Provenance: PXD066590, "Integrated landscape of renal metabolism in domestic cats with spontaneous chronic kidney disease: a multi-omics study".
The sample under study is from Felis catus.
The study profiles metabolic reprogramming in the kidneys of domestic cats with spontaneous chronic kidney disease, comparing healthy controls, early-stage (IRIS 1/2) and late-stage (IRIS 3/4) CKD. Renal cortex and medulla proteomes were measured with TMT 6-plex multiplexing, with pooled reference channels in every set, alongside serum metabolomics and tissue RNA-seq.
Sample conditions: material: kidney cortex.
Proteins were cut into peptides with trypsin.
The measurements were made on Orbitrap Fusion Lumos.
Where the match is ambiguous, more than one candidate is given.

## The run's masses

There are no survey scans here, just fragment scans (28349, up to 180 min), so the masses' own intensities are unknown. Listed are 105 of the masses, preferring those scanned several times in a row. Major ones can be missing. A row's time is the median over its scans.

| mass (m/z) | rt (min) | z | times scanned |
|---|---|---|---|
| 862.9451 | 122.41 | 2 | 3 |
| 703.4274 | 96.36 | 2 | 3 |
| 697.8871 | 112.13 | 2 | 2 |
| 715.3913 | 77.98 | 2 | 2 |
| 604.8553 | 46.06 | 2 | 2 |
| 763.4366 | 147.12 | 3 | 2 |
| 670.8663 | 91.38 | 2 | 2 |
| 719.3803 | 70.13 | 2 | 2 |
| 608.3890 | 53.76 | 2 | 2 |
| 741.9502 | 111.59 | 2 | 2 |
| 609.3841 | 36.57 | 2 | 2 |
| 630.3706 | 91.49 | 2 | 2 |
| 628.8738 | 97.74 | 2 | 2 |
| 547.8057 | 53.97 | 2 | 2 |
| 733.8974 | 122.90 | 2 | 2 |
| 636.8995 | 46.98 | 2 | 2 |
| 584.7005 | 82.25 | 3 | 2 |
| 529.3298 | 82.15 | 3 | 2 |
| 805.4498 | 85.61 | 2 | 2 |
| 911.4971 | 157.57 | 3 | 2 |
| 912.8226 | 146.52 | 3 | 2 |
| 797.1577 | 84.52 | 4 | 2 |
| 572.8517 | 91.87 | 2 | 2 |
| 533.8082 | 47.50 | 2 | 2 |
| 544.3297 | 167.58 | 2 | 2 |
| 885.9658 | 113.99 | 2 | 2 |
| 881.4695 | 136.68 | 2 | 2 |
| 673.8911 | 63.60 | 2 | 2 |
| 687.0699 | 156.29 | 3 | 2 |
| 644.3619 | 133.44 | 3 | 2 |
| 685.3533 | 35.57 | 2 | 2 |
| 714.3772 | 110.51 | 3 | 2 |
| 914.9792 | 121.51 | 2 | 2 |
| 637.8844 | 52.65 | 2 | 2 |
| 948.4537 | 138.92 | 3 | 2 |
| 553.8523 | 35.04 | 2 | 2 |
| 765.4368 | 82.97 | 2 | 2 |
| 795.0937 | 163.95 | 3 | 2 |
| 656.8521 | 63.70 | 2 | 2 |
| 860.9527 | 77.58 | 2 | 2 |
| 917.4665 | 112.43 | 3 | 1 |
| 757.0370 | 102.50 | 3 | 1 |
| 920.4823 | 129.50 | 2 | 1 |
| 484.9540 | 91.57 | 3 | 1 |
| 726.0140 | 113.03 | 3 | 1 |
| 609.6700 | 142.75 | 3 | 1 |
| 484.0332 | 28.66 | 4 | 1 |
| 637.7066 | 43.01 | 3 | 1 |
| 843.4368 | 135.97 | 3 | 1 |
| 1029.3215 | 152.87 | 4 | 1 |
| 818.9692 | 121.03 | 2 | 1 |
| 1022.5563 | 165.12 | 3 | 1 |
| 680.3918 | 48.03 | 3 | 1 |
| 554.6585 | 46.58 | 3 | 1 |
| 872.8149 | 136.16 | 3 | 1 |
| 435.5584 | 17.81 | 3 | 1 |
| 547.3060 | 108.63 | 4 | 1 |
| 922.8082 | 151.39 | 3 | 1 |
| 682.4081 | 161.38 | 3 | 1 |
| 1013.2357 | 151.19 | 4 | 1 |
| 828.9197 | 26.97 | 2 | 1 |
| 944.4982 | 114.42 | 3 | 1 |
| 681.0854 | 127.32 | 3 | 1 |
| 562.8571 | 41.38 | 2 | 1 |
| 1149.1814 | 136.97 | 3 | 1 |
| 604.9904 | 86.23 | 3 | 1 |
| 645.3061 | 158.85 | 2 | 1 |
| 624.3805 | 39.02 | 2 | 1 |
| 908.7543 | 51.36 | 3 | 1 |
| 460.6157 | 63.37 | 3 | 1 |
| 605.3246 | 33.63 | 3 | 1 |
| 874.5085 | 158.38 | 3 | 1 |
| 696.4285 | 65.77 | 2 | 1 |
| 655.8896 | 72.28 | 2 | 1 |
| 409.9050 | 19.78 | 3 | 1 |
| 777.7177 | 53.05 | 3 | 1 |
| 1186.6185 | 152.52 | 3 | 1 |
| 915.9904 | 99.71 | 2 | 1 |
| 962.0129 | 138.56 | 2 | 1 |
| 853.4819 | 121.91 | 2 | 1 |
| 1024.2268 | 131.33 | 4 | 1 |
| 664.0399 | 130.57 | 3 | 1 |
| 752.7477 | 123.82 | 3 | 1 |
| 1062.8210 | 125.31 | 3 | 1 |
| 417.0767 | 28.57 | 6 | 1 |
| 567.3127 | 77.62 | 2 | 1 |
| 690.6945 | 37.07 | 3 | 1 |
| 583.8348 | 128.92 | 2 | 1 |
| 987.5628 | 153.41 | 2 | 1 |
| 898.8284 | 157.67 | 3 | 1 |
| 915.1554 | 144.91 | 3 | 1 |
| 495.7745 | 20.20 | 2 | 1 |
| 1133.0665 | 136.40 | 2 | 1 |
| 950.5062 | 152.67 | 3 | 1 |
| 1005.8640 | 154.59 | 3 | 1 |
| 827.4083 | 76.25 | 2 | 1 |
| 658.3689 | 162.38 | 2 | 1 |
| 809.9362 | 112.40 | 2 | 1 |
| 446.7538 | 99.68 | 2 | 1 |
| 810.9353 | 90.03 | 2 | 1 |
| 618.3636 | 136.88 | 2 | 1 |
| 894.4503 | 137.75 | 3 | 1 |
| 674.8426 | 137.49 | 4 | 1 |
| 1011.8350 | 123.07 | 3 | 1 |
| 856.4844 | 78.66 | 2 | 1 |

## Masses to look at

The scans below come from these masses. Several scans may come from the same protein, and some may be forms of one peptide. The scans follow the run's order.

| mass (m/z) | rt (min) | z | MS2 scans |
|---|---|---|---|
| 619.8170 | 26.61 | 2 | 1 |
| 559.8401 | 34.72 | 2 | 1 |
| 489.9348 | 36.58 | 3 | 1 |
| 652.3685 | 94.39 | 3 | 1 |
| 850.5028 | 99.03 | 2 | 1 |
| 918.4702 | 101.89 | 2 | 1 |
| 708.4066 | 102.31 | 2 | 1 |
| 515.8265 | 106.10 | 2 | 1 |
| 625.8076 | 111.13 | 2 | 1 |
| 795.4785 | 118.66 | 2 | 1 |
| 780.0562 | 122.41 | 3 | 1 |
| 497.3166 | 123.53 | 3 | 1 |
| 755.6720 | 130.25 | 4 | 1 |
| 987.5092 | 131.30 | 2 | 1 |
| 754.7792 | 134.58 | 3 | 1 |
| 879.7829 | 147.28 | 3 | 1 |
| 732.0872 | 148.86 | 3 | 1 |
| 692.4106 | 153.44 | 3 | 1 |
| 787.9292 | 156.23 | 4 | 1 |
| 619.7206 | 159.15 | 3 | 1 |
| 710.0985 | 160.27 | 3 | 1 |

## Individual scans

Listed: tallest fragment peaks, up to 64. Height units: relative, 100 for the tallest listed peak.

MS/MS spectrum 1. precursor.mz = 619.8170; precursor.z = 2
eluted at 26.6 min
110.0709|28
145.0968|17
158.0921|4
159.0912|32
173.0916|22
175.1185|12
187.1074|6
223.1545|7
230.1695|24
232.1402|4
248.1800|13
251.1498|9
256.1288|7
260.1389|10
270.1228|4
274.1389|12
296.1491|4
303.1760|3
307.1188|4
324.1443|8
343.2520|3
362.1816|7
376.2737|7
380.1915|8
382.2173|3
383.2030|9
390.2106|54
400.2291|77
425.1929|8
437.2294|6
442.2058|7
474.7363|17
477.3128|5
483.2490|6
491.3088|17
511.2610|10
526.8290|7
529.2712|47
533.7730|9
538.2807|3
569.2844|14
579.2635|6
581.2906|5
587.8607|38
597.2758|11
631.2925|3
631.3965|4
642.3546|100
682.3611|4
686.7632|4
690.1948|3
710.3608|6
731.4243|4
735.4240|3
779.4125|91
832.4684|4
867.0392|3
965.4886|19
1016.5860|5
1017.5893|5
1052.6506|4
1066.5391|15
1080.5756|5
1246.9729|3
Peptide call: TATWHLEPAGR
Conf.: 0.99
Not ruled out: none found
Fragment matches: {"175.1185": "y1", "232.1402": "y2", "303.1760": "y3", "400.2291": "y4", "529.2712": "y5", "642.3546": "y6", "779.4125": "y7", "390.2106": "y7(2+)", "965.4886": "y8", "483.2490": "y8(2+)", "1066.5391": "y9", "533.7730": "y9(2+)", "173.0916": "b2", "274.1389": "b3", "597.2758": "b5", "710.3608": "b6", "158.0921": "y1-NH3", "382.2173": "y4-H2O", "383.2030": "y4-NH3", "511.2610": "y5-H2O", "474.7363": "y8-NH3(2+)", "256.1288": "b3-H2O", "442.2058": "b4-H2O", "579.2635": "b5-H2O", "145.0968": "a2", "569.2844": "a5", "682.3611": "a6", "223.1545": "internal HL-CO", "251.1498": "internal HL", "296.1491": "internal WH-CO", "324.1443": "internal WH", "362.1816": "internal HLE-H2O", "380.1915": "internal HLE", "425.1929": "internal TWH", "437.2294": "internal WHL", "110.0709": "immonium H", "159.0912": "immonium W"}

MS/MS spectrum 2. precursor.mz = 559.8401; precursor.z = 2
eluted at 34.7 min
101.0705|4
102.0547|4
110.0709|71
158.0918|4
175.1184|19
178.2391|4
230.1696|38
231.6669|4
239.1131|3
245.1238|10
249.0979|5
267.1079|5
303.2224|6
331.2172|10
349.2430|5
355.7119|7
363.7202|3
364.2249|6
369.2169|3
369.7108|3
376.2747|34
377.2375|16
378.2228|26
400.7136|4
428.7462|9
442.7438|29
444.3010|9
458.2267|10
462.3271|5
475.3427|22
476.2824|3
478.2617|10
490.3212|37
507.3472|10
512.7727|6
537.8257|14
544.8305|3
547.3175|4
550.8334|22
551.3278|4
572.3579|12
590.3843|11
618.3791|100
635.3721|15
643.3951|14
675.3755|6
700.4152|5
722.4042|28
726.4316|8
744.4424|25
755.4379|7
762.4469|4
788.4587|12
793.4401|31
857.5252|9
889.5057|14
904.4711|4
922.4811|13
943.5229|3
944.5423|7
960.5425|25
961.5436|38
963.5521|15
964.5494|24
Peptide call: [+229.1629]-TIQATLSR
Conf.: 0.99
Not ruled out: none found
Fragment matches: {"175.1184": "y1", "476.2824": "y4", "547.3175": "y5", "675.3755": "y6", "788.4587": "y7", "331.2172": "b1", "444.3010": "b2", "572.3579": "b3", "643.3951": "b4", "744.4424": "b5", "857.5252": "b6", "158.0918": "y1-NH3", "245.1238": "y2-NH3", "726.4316": "b5-H2O", "303.2224": "a1", "550.8334": "precursor-H2O(2+)", "551.3278": "precursor-NH3(2+)", "101.0705": "immonium Q", "230.1696": "whole tag"}
Probable second peptide in the scan: [+229.1629]-FIQHEASC[+57.0215]VK[+229.1629]/3 at m/z 559.64, with y1 376.2747, y2 475.3427, b2 490.3212, b3 618.3791, y3 635.3721, y4 722.4042, b4 755.4379, y5 793.4401, y6 922.4811

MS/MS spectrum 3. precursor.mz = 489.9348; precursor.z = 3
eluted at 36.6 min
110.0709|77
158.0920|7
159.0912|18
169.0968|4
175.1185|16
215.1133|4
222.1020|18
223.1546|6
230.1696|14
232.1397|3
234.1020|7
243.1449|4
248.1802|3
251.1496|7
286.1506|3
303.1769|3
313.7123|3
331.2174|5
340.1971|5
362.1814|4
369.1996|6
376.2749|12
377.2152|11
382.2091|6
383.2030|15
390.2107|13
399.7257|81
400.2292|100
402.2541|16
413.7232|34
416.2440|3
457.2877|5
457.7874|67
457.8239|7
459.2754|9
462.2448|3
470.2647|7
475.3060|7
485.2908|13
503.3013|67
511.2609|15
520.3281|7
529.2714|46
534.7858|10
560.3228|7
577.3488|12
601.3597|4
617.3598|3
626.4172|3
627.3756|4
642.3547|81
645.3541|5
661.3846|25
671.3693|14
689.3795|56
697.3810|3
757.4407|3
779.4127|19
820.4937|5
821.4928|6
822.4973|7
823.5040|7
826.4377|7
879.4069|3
Relative to scan 1, the neutral mass is about 229.16 Da heavier. Shared peaks include that scan's y1, y2, y3, y4, y5, y6, y7 and y7(2+). Shifted by that mass: that scan's b2 to 402.2541, b3 to 503.3013, b5 to 826.4377.
Peptide call: [+229.1629]-TATWHLEPAGR
Conf.: 0.99
Not ruled out: none found
Fragment matches: {"175.1185": "y1", "232.1397": "y2", "303.1769": "y3", "400.2292": "y4", "529.2714": "y5", "642.3547": "y6", "779.4127": "y7", "390.2107": "y7(2+)", "331.2174": "b1", "402.2541": "b2", "503.3013": "b3", "689.3795": "b4", "826.4377": "b5", "413.7232": "b5(2+)", "470.2647": "b6(2+)", "534.7858": "b7(2+)", "158.0920": "y1-NH3", "215.1133": "y2-NH3", "286.1506": "y3-NH3", "383.2030": "y4-NH3", "511.2609": "y5-H2O", "485.2908": "b3-H2O", "671.3693": "b4-H2O", "475.3060": "a3", "661.3846": "a4", "169.0968": "internal PA", "223.1546": "internal HL-CO", "251.1496": "internal HL", "110.0709": "immonium H", "159.0912": "immonium W", "230.1696": "whole tag"}

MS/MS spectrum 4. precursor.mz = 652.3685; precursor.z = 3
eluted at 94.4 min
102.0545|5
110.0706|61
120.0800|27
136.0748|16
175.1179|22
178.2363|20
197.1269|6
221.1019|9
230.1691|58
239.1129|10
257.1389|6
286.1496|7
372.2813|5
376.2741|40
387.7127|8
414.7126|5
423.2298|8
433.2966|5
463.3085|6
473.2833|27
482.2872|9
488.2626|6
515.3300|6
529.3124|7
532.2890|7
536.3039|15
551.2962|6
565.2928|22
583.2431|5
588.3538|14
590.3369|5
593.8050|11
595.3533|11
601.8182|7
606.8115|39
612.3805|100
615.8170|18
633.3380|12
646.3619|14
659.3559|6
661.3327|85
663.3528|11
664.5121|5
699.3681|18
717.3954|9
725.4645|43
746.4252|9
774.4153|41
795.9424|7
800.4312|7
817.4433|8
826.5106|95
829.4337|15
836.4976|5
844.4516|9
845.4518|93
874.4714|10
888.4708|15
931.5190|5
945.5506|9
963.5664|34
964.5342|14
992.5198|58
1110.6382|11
Peptide call: [+229.1629]-GGTSEIAFHTIPVIQR
Conf.: 0.99
Not ruled out: none found
Fragment matches: {"175.1179": "y1", "515.3300": "y4", "612.3805": "y5", "725.4645": "y6", "826.5106": "y7", "963.5664": "y8", "482.2872": "y8(2+)", "1110.6382": "y9", "532.2890": "b4", "661.3327": "b5", "774.4153": "b6", "845.4518": "b7", "992.5198": "b8", "565.2928": "b9(2+)", "615.8170": "b10(2+)", "286.1496": "y2-NH3", "595.3533": "y5-NH3", "945.5506": "y8-H2O", "473.2833": "y8-H2O(2+)", "606.8115": "b10-H2O(2+)", "663.3528": "b11-H2O(2+)", "633.3380": "a5", "746.4252": "a6", "646.3619": "precursor-H2O(3+)", "197.1269": "internal PV", "221.1019": "internal HT-H2O", "239.1129": "internal HT", "102.0545": "immonium E", "110.0706": "immonium H", "120.0800": "immonium F", "230.1691": "whole tag"}

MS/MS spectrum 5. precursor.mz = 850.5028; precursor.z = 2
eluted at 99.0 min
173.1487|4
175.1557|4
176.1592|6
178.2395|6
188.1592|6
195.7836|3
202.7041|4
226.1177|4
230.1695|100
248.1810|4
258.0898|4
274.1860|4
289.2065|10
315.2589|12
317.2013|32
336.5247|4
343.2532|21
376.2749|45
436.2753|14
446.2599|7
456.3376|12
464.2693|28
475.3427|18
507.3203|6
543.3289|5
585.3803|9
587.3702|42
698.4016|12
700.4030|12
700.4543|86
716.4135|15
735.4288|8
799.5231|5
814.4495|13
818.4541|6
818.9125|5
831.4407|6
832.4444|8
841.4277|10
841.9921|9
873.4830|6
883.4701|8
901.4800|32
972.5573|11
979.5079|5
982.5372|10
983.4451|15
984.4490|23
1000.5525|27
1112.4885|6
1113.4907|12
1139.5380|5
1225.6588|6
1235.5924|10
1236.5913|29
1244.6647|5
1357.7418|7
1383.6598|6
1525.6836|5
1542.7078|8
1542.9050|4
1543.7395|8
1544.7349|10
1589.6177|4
Peptide call: [+229.1629]-ILEDNSVPQVK[+229.1629]
Conf.: 0.99
Not ruled out: none found
Fragment matches: {"376.2749": "y1", "475.3427": "y2", "700.4543": "y4", "799.5231": "y5", "1244.6647": "y9", "1357.7418": "y10", "343.2532": "b1", "456.3376": "b2", "585.3803": "b3", "700.4030": "b4", "814.4495": "b5", "901.4800": "b6", "1000.5525": "b7", "1225.6588": "b9", "883.4701": "b6-H2O", "982.5372": "b7-H2O", "315.2589": "a1", "873.4830": "a6", "972.5573": "a7", "841.9921": "precursor-NH3(2+)", "230.1695": "whole tag"}

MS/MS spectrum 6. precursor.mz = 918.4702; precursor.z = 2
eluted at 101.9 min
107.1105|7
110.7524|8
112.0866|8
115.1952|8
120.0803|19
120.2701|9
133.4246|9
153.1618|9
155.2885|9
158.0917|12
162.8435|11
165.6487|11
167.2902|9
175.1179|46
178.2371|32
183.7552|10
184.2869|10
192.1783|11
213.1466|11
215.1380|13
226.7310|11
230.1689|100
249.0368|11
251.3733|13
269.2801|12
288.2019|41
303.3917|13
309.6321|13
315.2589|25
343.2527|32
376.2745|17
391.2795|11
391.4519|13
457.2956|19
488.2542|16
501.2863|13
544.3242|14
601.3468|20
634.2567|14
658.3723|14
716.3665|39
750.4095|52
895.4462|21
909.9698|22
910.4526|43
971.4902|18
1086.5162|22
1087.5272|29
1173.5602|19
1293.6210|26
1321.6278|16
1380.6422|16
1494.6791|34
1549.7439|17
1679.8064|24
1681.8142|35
Peptide call: [+229.1629]-LNSGGPSEDSFVEIR
Conf.: 0.99
Not ruled out: none found
Fragment matches: {"175.1179": "y1", "288.2019": "y2", "750.4095": "y6", "343.2527": "b1", "457.2956": "b2", "544.3242": "b3", "601.3468": "b4", "658.3723": "b5", "971.4902": "b8", "1086.5162": "b9", "1173.5602": "b10", "158.0917": "y1-NH3", "315.2589": "a1", "112.0866": "immonium R-NH3", "120.0803": "immonium F", "230.1689": "whole tag", "1087.5272": "b9+i"}

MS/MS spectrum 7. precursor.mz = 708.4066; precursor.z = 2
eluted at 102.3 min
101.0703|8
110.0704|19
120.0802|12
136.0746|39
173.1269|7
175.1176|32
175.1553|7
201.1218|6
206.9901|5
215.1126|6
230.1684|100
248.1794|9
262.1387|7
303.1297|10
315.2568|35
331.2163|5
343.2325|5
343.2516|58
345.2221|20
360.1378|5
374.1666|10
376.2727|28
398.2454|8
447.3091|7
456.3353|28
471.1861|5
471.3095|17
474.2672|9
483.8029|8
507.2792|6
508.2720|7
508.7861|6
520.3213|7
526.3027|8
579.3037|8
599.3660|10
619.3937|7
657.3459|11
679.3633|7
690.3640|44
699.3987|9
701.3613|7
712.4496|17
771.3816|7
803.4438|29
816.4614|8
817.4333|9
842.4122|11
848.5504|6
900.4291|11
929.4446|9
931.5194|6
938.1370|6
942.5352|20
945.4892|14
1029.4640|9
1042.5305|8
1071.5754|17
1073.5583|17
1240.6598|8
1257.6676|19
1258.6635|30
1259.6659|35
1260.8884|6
Peptide call: [+229.1629]-IQQLTEEIGR
Conf.: 0.99
Not ruled out: none found
Fragment matches: {"175.1176": "y1", "345.2221": "y3", "474.2672": "y4", "817.4333": "y7", "945.4892": "y8", "1073.5583": "y9", "343.2516": "b1", "471.3095": "b2", "599.3660": "b3", "712.4496": "b4", "942.5352": "b6", "1071.5754": "b7", "215.1126": "y2-NH3", "315.2568": "a1", "699.3987": "precursor-H2O(2+)", "360.1378": "internal TEE", "101.0703": "immonium Q", "230.1684": "whole tag"}

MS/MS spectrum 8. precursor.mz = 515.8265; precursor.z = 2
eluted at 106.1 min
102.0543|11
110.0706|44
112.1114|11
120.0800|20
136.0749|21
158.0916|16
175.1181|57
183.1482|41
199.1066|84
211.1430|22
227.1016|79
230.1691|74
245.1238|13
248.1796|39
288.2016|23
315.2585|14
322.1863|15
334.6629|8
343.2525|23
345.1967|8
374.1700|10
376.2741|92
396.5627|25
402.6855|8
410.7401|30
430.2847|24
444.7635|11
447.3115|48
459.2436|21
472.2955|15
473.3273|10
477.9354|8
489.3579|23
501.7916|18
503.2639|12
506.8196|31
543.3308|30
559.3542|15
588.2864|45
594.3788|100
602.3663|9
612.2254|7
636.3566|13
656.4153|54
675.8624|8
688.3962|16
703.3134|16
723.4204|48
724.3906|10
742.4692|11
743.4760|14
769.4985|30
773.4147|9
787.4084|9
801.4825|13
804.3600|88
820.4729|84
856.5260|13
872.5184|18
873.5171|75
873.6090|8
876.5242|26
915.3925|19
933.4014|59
Peptide call: [+229.1629]-LEALLSR
Conf.: 0.95
Not ruled out: none found
Fragment matches: {"175.1181": "y1", "559.3542": "y5", "688.3962": "y6", "343.2525": "b1", "472.2955": "b2", "543.3308": "b3", "656.4153": "b4", "769.4985": "b5", "856.5260": "b6", "158.0916": "y1-NH3", "245.1238": "y2-NH3", "315.2585": "a1", "506.8196": "precursor-H2O(2+)", "102.0543": "immonium E", "230.1691": "whole tag"}

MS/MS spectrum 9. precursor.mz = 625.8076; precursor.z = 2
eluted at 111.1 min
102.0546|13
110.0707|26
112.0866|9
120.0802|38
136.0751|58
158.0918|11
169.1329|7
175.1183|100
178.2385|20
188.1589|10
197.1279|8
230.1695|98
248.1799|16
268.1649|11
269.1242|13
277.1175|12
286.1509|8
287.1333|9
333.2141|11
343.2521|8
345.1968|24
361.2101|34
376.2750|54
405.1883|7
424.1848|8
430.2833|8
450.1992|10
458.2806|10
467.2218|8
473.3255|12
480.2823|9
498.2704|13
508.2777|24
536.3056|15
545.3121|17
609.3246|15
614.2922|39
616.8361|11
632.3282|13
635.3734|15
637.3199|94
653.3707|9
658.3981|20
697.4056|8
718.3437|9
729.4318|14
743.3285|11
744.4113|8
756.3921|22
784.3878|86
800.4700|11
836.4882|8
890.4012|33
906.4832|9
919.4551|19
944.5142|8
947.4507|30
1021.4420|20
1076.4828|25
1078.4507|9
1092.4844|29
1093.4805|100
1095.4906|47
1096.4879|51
Peptide call: [+229.1629]-MFEFYER
Conf.: 0.99
Not ruled out: none found
Fragment matches: {"175.1183": "y1", "467.2218": "y3", "614.2922": "y4", "743.3285": "y5", "890.4012": "y6", "361.2101": "b1", "508.2777": "b2", "637.3199": "b3", "784.3878": "b4", "947.4507": "b5", "1076.4828": "b6", "158.0918": "y1-NH3", "286.1509": "y2-H2O", "287.1333": "y2-NH3", "450.1992": "y3-NH3", "333.2141": "a1", "480.2823": "a2", "609.3246": "a3", "756.3921": "a4", "919.4551": "a5", "277.1175": "internal FE", "424.1848": "internal FEF", "102.0546": "immonium E", "112.0866": "immonium R-NH3", "120.0802": "immonium F", "136.0751": "immonium Y", "230.1695": "whole tag"}

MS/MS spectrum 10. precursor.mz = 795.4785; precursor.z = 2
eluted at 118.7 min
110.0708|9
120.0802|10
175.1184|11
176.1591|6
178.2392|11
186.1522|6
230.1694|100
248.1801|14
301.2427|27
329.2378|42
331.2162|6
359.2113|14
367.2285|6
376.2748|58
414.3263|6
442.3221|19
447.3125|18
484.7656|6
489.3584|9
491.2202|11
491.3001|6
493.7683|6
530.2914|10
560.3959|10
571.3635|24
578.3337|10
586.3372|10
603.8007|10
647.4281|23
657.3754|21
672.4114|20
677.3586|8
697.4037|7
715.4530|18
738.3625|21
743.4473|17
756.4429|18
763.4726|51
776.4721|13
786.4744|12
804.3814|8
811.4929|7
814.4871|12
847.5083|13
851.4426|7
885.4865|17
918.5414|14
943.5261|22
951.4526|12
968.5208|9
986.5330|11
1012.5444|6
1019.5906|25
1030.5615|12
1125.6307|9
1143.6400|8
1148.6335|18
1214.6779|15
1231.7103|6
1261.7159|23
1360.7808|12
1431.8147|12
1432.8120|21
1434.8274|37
Peptide call: [+229.1629]-VLETAAESLAK[+229.1629]
Conf.: 0.99
Not ruled out: none found
Fragment matches: {"376.2748": "y1", "447.3125": "y2", "560.3959": "y3", "647.4281": "y4", "776.4721": "y5", "847.5083": "y6", "918.5414": "y7", "1019.5906": "y8", "1148.6335": "y9", "1261.7159": "y10", "329.2378": "b1", "442.3221": "b2", "571.3635": "b3", "672.4114": "b4", "743.4473": "b5", "814.4871": "b6", "943.5261": "b7", "1030.5615": "b8", "1143.6400": "b9", "1214.6779": "b10", "1012.5444": "b8-H2O", "1125.6307": "b9-H2O", "301.2427": "a1", "414.3263": "a2", "715.4530": "a5", "786.4744": "precursor-H2O(2+)", "230.1694": "whole tag"}

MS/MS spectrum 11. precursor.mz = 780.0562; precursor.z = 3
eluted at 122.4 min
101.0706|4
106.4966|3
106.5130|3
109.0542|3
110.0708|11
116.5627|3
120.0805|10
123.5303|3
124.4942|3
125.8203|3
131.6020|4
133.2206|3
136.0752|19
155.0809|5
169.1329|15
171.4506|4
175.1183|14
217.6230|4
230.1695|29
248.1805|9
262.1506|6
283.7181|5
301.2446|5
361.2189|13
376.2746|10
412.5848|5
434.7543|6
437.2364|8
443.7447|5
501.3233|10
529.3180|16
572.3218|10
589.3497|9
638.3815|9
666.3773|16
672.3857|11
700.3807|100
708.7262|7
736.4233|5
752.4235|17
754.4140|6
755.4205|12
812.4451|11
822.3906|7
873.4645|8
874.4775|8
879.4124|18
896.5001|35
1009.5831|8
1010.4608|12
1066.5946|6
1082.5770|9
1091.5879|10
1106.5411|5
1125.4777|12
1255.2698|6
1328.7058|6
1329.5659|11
Peptide call: [+229.1629]-VEGGQPVIGFDMGGTSTDVSR
Conf.: 0.99
Not ruled out: none found
Fragment matches: {"175.1183": "y1", "262.1506": "y2", "361.2189": "y3", "822.3906": "y8", "879.4124": "y9", "1010.4608": "y10", "1125.4777": "y11", "1329.5659": "y13", "572.3218": "b4", "700.3807": "b5", "896.5001": "b7", "1009.5831": "b8", "1066.5946": "b9", "1328.7058": "b11", "301.2446": "a1", "672.3857": "a5", "101.0706": "immonium Q", "120.0805": "immonium F", "230.1695": "whole tag"}

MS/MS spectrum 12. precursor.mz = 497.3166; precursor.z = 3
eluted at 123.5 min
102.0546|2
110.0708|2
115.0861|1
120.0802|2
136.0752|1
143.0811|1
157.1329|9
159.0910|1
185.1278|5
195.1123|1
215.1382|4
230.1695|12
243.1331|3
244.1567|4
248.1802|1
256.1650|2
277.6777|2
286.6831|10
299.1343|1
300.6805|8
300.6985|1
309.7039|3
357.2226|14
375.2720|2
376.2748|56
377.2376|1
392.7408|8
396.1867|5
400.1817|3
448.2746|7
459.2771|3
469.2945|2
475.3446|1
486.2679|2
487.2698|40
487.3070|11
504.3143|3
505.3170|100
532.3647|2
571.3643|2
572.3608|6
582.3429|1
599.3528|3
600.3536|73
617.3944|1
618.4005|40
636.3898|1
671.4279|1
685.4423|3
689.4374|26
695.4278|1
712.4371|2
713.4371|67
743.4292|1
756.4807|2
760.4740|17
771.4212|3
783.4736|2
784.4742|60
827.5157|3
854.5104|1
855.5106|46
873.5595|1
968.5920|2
Peptide call: no confident match

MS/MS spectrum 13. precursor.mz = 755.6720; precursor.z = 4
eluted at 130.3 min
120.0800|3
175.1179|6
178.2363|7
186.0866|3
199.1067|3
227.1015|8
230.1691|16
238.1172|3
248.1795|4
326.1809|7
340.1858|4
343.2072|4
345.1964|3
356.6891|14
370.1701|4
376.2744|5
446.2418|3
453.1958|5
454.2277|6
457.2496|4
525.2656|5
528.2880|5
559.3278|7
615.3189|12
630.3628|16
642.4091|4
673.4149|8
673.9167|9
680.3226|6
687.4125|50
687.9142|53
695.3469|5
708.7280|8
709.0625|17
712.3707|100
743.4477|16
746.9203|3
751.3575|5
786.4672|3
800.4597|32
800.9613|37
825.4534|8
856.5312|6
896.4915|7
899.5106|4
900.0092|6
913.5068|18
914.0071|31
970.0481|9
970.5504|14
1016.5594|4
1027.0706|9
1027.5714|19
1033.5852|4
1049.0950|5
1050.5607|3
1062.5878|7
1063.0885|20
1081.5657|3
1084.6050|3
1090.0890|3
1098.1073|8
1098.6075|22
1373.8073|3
Peptide call: [+229.1629]-DTIALLC[+57.0215]K[+229.1629]PEPELNAAIPSANPAR
Conf.: 0.99
Not ruled out: none found
Fragment matches: {"175.1179": "y1", "343.2072": "y3", "457.2496": "y4", "528.2880": "y5", "615.3189": "y6", "712.3707": "y7", "356.6891": "y7(2+)", "825.4534": "y8", "896.4915": "y9", "1081.5657": "y11", "345.1964": "b1", "446.2418": "b2", "559.3278": "b3", "630.3628": "b4", "743.4477": "b5", "856.5312": "b6", "1016.5594": "b7", "1373.8073": "b8", "687.4125": "b8(2+)", "800.4597": "b10(2+)", "913.5068": "b12(2+)", "970.0481": "b13(2+)", "1027.0706": "b14(2+)", "1062.5878": "b15(2+)", "1098.1073": "b16(2+)", "326.1809": "y3-NH3", "695.3469": "y7-NH3", "186.0866": "internal NA", "199.1067": "internal PE-CO", "227.1015": "internal PE", "340.1858": "internal PEL", "370.1701": "internal PSAN", "453.1958": "internal PEPE", "454.2277": "internal PELN", "525.2656": "internal PELNA", "680.3226": "internal PEPELN", "230.1691": "whole tag", "687.9142": "b8(2+)+i", "800.9613": "b10(2+)+i", "914.0071": "b12(2+)+i", "970.5504": "b13(2+)+i", "1027.5714": "b14(2+)+i"}

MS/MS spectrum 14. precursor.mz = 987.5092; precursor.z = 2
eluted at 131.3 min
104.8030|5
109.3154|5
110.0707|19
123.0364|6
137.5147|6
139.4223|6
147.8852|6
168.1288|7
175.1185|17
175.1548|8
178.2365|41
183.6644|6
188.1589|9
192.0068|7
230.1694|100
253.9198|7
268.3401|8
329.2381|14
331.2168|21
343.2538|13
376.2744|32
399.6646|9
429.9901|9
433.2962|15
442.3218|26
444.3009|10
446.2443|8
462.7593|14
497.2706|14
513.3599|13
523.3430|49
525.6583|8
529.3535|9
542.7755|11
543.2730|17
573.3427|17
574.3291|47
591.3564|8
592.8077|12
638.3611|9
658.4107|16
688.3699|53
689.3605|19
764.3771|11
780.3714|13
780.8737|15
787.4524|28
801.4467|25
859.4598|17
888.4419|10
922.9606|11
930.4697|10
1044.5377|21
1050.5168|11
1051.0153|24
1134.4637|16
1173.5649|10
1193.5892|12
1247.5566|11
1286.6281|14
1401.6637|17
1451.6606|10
Peptide call: [+229.1629]-TLEDLQDEYDFK[+229.1629]
Conf.: 0.99
Not ruled out: none found
Fragment matches: {"376.2744": "y1", "523.3430": "y2", "638.3611": "y3", "930.4697": "y5", "1286.6281": "y8", "1401.6637": "y9", "331.2168": "b1", "444.3009": "b2", "573.3427": "b3", "688.3699": "b4", "801.4467": "b5", "1044.5377": "b7", "1173.5649": "b8", "1451.6606": "b10", "230.1694": "whole tag"}

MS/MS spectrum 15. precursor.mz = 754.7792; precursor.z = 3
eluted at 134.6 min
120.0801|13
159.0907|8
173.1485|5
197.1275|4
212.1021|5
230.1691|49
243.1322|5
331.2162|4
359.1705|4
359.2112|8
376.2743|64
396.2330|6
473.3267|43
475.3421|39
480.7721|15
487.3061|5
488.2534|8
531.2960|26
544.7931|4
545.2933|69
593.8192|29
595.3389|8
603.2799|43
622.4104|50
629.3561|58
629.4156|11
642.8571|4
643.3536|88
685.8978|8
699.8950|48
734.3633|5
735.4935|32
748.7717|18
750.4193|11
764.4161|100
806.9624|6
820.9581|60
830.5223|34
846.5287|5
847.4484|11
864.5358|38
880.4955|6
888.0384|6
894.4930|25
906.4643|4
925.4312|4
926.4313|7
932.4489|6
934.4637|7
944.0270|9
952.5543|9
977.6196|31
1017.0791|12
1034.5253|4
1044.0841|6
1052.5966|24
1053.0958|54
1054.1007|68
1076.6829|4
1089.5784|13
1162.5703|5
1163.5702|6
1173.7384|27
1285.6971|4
Peptide call: [+229.1629]-EEDK[+229.1629]EPVIELFVK[+229.1629]
Conf.: 0.99
Not ruled out: none found
Fragment matches: {"376.2743": "y1", "475.3421": "y2", "622.4104": "y3", "735.4935": "y4", "864.5358": "y5", "977.6196": "y6", "1076.6829": "y7", "1173.7384": "y8", "830.5223": "y10(2+)", "888.0384": "y11(2+)", "952.5543": "y12(2+)", "359.2112": "b1", "488.2534": "b2", "603.2799": "b3", "480.7721": "b4(2+)", "1089.5784": "b5", "545.2933": "b5(2+)", "593.8192": "b6(2+)", "1285.6971": "b7", "643.3536": "b7(2+)", "699.8950": "b8(2+)", "764.4161": "b9(2+)", "820.9581": "b10(2+)", "894.4930": "b11(2+)", "944.0270": "b12(2+)", "846.5287": "y5-H2O", "331.2162": "a1", "748.7717": "precursor-H2O(3+)", "197.1275": "internal PV", "243.1322": "internal IE", "487.3061": "internal K[+229.1629]E", "120.0801": "immonium F", "230.1691": "whole tag"}
Probable second peptide in the scan: [+229.1629]-GFNEGLWEIENNPGVK[+229.1629]/3 at m/z 754.40, with y4 629.4156, b5 734.3633, b6 847.4484, b8 1162.5703

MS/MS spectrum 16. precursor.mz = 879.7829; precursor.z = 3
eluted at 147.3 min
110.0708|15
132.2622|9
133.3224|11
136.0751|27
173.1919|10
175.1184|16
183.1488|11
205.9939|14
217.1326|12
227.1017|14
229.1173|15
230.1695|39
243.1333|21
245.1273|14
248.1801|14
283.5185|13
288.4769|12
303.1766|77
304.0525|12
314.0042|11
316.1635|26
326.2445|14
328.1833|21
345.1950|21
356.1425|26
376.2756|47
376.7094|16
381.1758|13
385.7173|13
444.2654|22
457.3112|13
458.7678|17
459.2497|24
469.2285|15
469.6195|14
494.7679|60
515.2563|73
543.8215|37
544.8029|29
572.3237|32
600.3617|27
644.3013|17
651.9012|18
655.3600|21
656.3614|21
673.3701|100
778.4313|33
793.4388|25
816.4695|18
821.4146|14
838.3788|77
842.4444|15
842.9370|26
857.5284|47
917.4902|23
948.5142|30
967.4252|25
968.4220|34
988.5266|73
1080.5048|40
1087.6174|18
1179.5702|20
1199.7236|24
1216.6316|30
Peptide call: [+229.1629]-DVQTPFAVELEVLEGHEPDAGR
Conf.: 0.99
Not ruled out: none found
Fragment matches: {"175.1184": "y1", "303.1766": "y3", "515.2563": "y5", "644.3013": "y6", "838.3788": "y8", "967.4252": "y9", "1080.5048": "y10", "1179.5702": "y11", "345.1950": "b1", "444.2654": "b2", "572.3237": "b3", "673.3701": "b4", "917.4902": "b6", "988.5266": "b7", "1216.6316": "b9", "655.3600": "b4-H2O", "217.1326": "internal PF-CO", "227.1017": "internal EP", "229.1173": "internal VE", "243.1333": "internal EL", "245.1273": "internal PF", "316.1635": "internal PFA", "110.0708": "immonium H", "230.1695": "whole tag"}

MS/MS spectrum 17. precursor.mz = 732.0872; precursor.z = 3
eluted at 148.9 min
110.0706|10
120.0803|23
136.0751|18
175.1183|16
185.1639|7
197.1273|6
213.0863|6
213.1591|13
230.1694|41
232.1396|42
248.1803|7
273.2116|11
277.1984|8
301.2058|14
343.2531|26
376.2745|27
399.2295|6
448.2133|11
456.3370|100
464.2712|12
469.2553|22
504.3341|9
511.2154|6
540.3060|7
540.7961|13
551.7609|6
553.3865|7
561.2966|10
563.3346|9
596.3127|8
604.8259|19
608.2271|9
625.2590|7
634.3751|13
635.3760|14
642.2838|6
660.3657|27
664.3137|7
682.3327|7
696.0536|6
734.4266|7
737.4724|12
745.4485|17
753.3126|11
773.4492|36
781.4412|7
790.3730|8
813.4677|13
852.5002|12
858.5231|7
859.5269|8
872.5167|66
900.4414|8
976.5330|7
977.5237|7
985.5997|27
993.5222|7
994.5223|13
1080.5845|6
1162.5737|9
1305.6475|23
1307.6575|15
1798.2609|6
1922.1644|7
Peptide call: [+229.1629]-LLPPSDNNQIVLVITDGR as its M+1 isotope
Conf.: 0.99
Not ruled out: none found
Fragment matches: {"175.1183": "y1", "232.1396": "y2", "448.2133": "y4", "561.2966": "y5", "660.3657": "y6", "773.4492": "y7", "872.5167": "y8", "985.5997": "y9", "343.2531": "b1", "456.3370": "b2", "553.3865": "b3", "737.4724": "b5", "852.5002": "b6", "1080.5845": "b8", "185.1639": "internal IV-CO", "213.1591": "internal IV", "511.2154": "internal PPSDN", "625.2590": "internal PPSDNN", "230.1694": "whole tag"}

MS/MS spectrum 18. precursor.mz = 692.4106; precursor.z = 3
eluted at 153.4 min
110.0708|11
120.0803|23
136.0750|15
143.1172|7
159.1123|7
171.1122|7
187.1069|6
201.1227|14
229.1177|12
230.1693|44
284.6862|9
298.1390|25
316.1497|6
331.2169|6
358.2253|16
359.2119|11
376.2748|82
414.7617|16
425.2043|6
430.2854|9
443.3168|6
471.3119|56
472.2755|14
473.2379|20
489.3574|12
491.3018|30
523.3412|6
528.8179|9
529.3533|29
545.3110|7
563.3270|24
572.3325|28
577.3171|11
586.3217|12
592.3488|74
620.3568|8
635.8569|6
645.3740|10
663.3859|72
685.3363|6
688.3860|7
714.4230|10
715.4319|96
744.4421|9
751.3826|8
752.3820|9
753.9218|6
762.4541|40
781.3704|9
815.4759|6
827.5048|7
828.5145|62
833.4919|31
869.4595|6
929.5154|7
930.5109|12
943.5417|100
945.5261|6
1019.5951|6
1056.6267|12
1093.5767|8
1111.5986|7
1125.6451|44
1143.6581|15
Peptide call: [+229.1629]-QLPFIDISVAVATDK[+229.1629]
Conf.: 0.99
Not ruled out: none found
Fragment matches: {"376.2748": "y1", "491.3018": "y2", "592.3488": "y3", "663.3859": "y4", "762.4541": "y5", "833.4919": "y6", "1019.5951": "y8", "358.2253": "b1", "471.3119": "b2", "715.4319": "b4", "828.5145": "b5", "943.5417": "b6", "1056.6267": "b7", "1143.6581": "b8", "645.3740": "y4-H2O", "744.4421": "y5-H2O", "815.4759": "y6-H2O", "1125.6451": "b8-H2O", "443.3168": "a2", "143.1172": "internal VA-CO", "159.1123": "internal SV-CO", "171.1122": "internal VA", "187.1069": "internal SV", "201.1227": "internal IS", "229.1177": "internal ID", "298.1390": "internal DIS-H2O", "316.1497": "internal DIS", "473.2379": "internal PFID", "586.3217": "internal PFIDI", "120.0803": "immonium F", "230.1693": "whole tag"}

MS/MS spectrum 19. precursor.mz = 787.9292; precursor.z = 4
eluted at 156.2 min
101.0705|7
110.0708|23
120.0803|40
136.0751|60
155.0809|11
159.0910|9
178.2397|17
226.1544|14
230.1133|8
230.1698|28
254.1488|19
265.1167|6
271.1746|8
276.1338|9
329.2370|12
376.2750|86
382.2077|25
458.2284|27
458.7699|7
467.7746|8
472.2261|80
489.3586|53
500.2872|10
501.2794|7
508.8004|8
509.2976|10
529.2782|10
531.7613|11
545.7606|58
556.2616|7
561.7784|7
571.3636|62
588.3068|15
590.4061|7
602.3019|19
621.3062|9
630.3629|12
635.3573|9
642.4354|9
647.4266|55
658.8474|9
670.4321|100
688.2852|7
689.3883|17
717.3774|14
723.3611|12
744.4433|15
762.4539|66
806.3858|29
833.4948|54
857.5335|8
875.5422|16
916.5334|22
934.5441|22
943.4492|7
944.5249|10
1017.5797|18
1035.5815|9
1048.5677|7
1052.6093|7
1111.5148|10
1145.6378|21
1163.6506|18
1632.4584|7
Peptide call: [+229.1629]-VLEVYTTQPGVQFYTGNFLDGTLK[+229.1629]
Conf.: 0.99
Not ruled out: none found
Fragment matches: {"376.2750": "y1", "489.3586": "y2", "590.4061": "y3", "647.4266": "y4", "762.4539": "y5", "875.5422": "y6", "329.2370": "b1", "571.3636": "b3", "670.4321": "b4", "833.4948": "b5", "934.5441": "b6", "1035.5815": "b7", "1163.6506": "b8", "744.4433": "y5-H2O", "857.5335": "y6-H2O", "916.5334": "b6-H2O", "1017.5797": "b7-H2O", "1145.6378": "b8-H2O", "642.4354": "a4", "155.0809": "internal PG", "230.1133": "internal TQ", "254.1488": "internal PGV", "265.1167": "internal YT", "276.1338": "internal QF", "382.2077": "internal QPGV", "529.2782": "internal PGVQF", "101.0705": "immonium Q", "120.0803": "immonium F", "136.0751": "immonium Y", "230.1698": "whole tag"}

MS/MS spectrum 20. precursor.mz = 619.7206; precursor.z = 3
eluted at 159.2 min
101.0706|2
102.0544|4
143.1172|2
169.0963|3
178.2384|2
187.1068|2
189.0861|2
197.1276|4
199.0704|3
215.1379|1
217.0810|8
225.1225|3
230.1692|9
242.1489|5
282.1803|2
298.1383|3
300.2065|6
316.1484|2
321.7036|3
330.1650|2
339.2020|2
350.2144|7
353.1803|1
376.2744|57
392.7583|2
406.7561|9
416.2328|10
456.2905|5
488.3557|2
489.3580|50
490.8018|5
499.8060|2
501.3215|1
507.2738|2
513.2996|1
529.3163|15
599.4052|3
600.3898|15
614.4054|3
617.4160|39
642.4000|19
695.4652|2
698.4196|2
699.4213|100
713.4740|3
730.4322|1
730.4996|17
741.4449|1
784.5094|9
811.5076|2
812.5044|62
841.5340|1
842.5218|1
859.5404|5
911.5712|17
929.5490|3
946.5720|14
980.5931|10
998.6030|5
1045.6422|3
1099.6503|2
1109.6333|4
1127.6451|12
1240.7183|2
Peptide call: [+229.1629]-ADLLGIVSELQLK[+229.1629]
Conf.: 0.99
Not ruled out: none found
Fragment matches: {"376.2744": "y1", "489.3580": "y2", "617.4160": "y3", "730.4996": "y4", "859.5404": "y5", "946.5720": "y6", "1045.6422": "y7", "416.2328": "b2", "529.3163": "b3", "642.4000": "b4", "699.4213": "b5", "812.5044": "b6", "911.5712": "b7", "998.6030": "b8", "1127.6451": "b9", "599.4052": "y3-H2O", "600.3898": "y3-NH3", "713.4740": "y4-NH3", "841.5340": "y5-H2O", "842.5218": "y5-NH3", "929.5490": "y6-NH3", "980.5931": "b8-H2O", "1109.6333": "b9-H2O", "501.3215": "a3", "614.4054": "a4", "784.5094": "a6", "1099.6503": "a9", "169.0963": "internal VS-H2O", "187.1068": "internal VS", "189.0861": "internal SE-CO", "199.0704": "internal SE-H2O", "217.0810": "internal SE", "242.1489": "internal LQ", "298.1383": "internal VSE-H2O", "316.1484": "internal VSE", "330.1650": "internal SEL", "101.0706": "immonium Q", "102.0544": "immonium E", "230.1692": "whole tag"}

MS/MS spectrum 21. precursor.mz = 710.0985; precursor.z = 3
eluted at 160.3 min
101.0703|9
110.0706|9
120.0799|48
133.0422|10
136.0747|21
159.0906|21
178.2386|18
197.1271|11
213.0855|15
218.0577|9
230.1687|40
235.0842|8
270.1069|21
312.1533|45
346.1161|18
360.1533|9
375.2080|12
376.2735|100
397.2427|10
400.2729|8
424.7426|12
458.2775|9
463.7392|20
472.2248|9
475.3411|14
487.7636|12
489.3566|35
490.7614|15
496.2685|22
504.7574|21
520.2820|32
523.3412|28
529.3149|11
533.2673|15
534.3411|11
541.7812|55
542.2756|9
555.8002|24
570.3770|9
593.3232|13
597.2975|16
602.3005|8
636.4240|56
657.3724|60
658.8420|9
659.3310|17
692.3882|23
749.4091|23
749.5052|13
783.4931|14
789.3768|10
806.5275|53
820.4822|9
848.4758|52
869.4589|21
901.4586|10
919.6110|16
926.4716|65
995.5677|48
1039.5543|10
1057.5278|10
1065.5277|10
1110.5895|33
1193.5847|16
Peptide call: [+229.1629]-AVQ[+0.9840]QPDGLAVLGIFLK[+229.1629]
Conf.: 0.95
Not ruled out: none found
Fragment matches: {"376.2735": "y1", "489.3566": "y2", "636.4240": "y3", "749.5052": "y4", "806.5275": "y5", "919.6110": "y6", "400.2729": "b2", "529.3149": "b3", "657.3724": "b4", "869.4589": "b6", "926.4716": "b7", "1039.5543": "b8", "1110.5895": "b9", "270.1069": "internal PDG", "101.0703": "immonium Q", "120.0799": "immonium F", "230.1687": "whole tag"}

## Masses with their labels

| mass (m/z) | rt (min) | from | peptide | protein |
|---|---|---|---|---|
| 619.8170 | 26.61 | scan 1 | TATWHLEPAGR | Acyl-CoA thioesterase 2 (A0ABI8A1C5) |
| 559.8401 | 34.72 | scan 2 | [+229.1629]-TIQATLSR | PIPOX |
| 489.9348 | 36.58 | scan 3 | [+229.1629]-TATWHLEPAGR | Acyl-CoA thioesterase 2 (A0ABI8A1C5) |
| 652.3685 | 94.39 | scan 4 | [+229.1629]-GGTSEIAFHTIPVIQR | RETSAT |
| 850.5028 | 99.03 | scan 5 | [+229.1629]-ILEDNSVPQVK[+229.1629] | PDHB |
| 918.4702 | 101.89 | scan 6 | [+229.1629]-LNSGGPSEDSFVEIR | OPTN |
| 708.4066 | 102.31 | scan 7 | [+229.1629]-IQQLTEEIGR | TPR |
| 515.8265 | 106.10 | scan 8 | [+229.1629]-LEALLSR | OPLAH |
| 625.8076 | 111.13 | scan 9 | [+229.1629]-MFEFYER | NDUFS2 |
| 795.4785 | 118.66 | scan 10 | [+229.1629]-VLETAAESLAK[+229.1629] | FETUB |
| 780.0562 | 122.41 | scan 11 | [+229.1629]-VEGGQPVIGFDMGGTSTDVSR | OPLAH |
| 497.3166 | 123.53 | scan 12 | unassigned | - |
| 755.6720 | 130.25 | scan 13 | [+229.1629]-DTIALLC[+57.0215]K[+229.1629]PEPELNAAIPSANPAR | PDCD6IP |
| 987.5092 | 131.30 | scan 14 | [+229.1629]-TLEDLQDEYDFK[+229.1629] | STAT1 |
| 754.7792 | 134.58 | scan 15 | [+229.1629]-EEDK[+229.1629]EPVIELFVK[+229.1629] | CLIC4 |
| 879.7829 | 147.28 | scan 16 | [+229.1629]-DVQTPFAVELEVLEGHEPDAGR | Acyl-CoA thioesterase 2 (A0ABI8A1C5) |
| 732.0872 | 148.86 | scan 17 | [+229.1629]-LLPPSDNNQIVLVITDGR as its M+1 isotope | COL6A1 |
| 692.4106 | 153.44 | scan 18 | [+229.1629]-QLPFIDISVAVATDK[+229.1629] | PDHX |
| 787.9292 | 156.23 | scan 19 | [+229.1629]-VLEVYTTQPGVQFYTGNFLDGTLK[+229.1629] | GALM |
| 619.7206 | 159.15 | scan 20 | [+229.1629]-ADLLGIVSELQLK[+229.1629] | OPTN |
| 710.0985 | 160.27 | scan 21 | [+229.1629]-AVQ[+0.9840]QPDGLAVLGIFLK[+229.1629] | CA2 |

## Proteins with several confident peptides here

- Scans 1, 3 and 16: 2 peptides of Acyl-CoA thioesterase 2 (LOC101092274, A0ABI8A1C5). These scans cover residues 40-50 and 135-156 of its 457 residues.
- Scans 6 and 20: 2 peptides of Optineurin (OPTN, A0ABI7XJT6). These scans cover residues 155-182 of its 587 residues.
- Scans 8 and 11: 2 peptides of 5-oxoprolinase, ATP-hydrolysing (OPLAH, A0ABI7VT47). These scans cover residues 295-301 and 423-443 of its 1433 residues.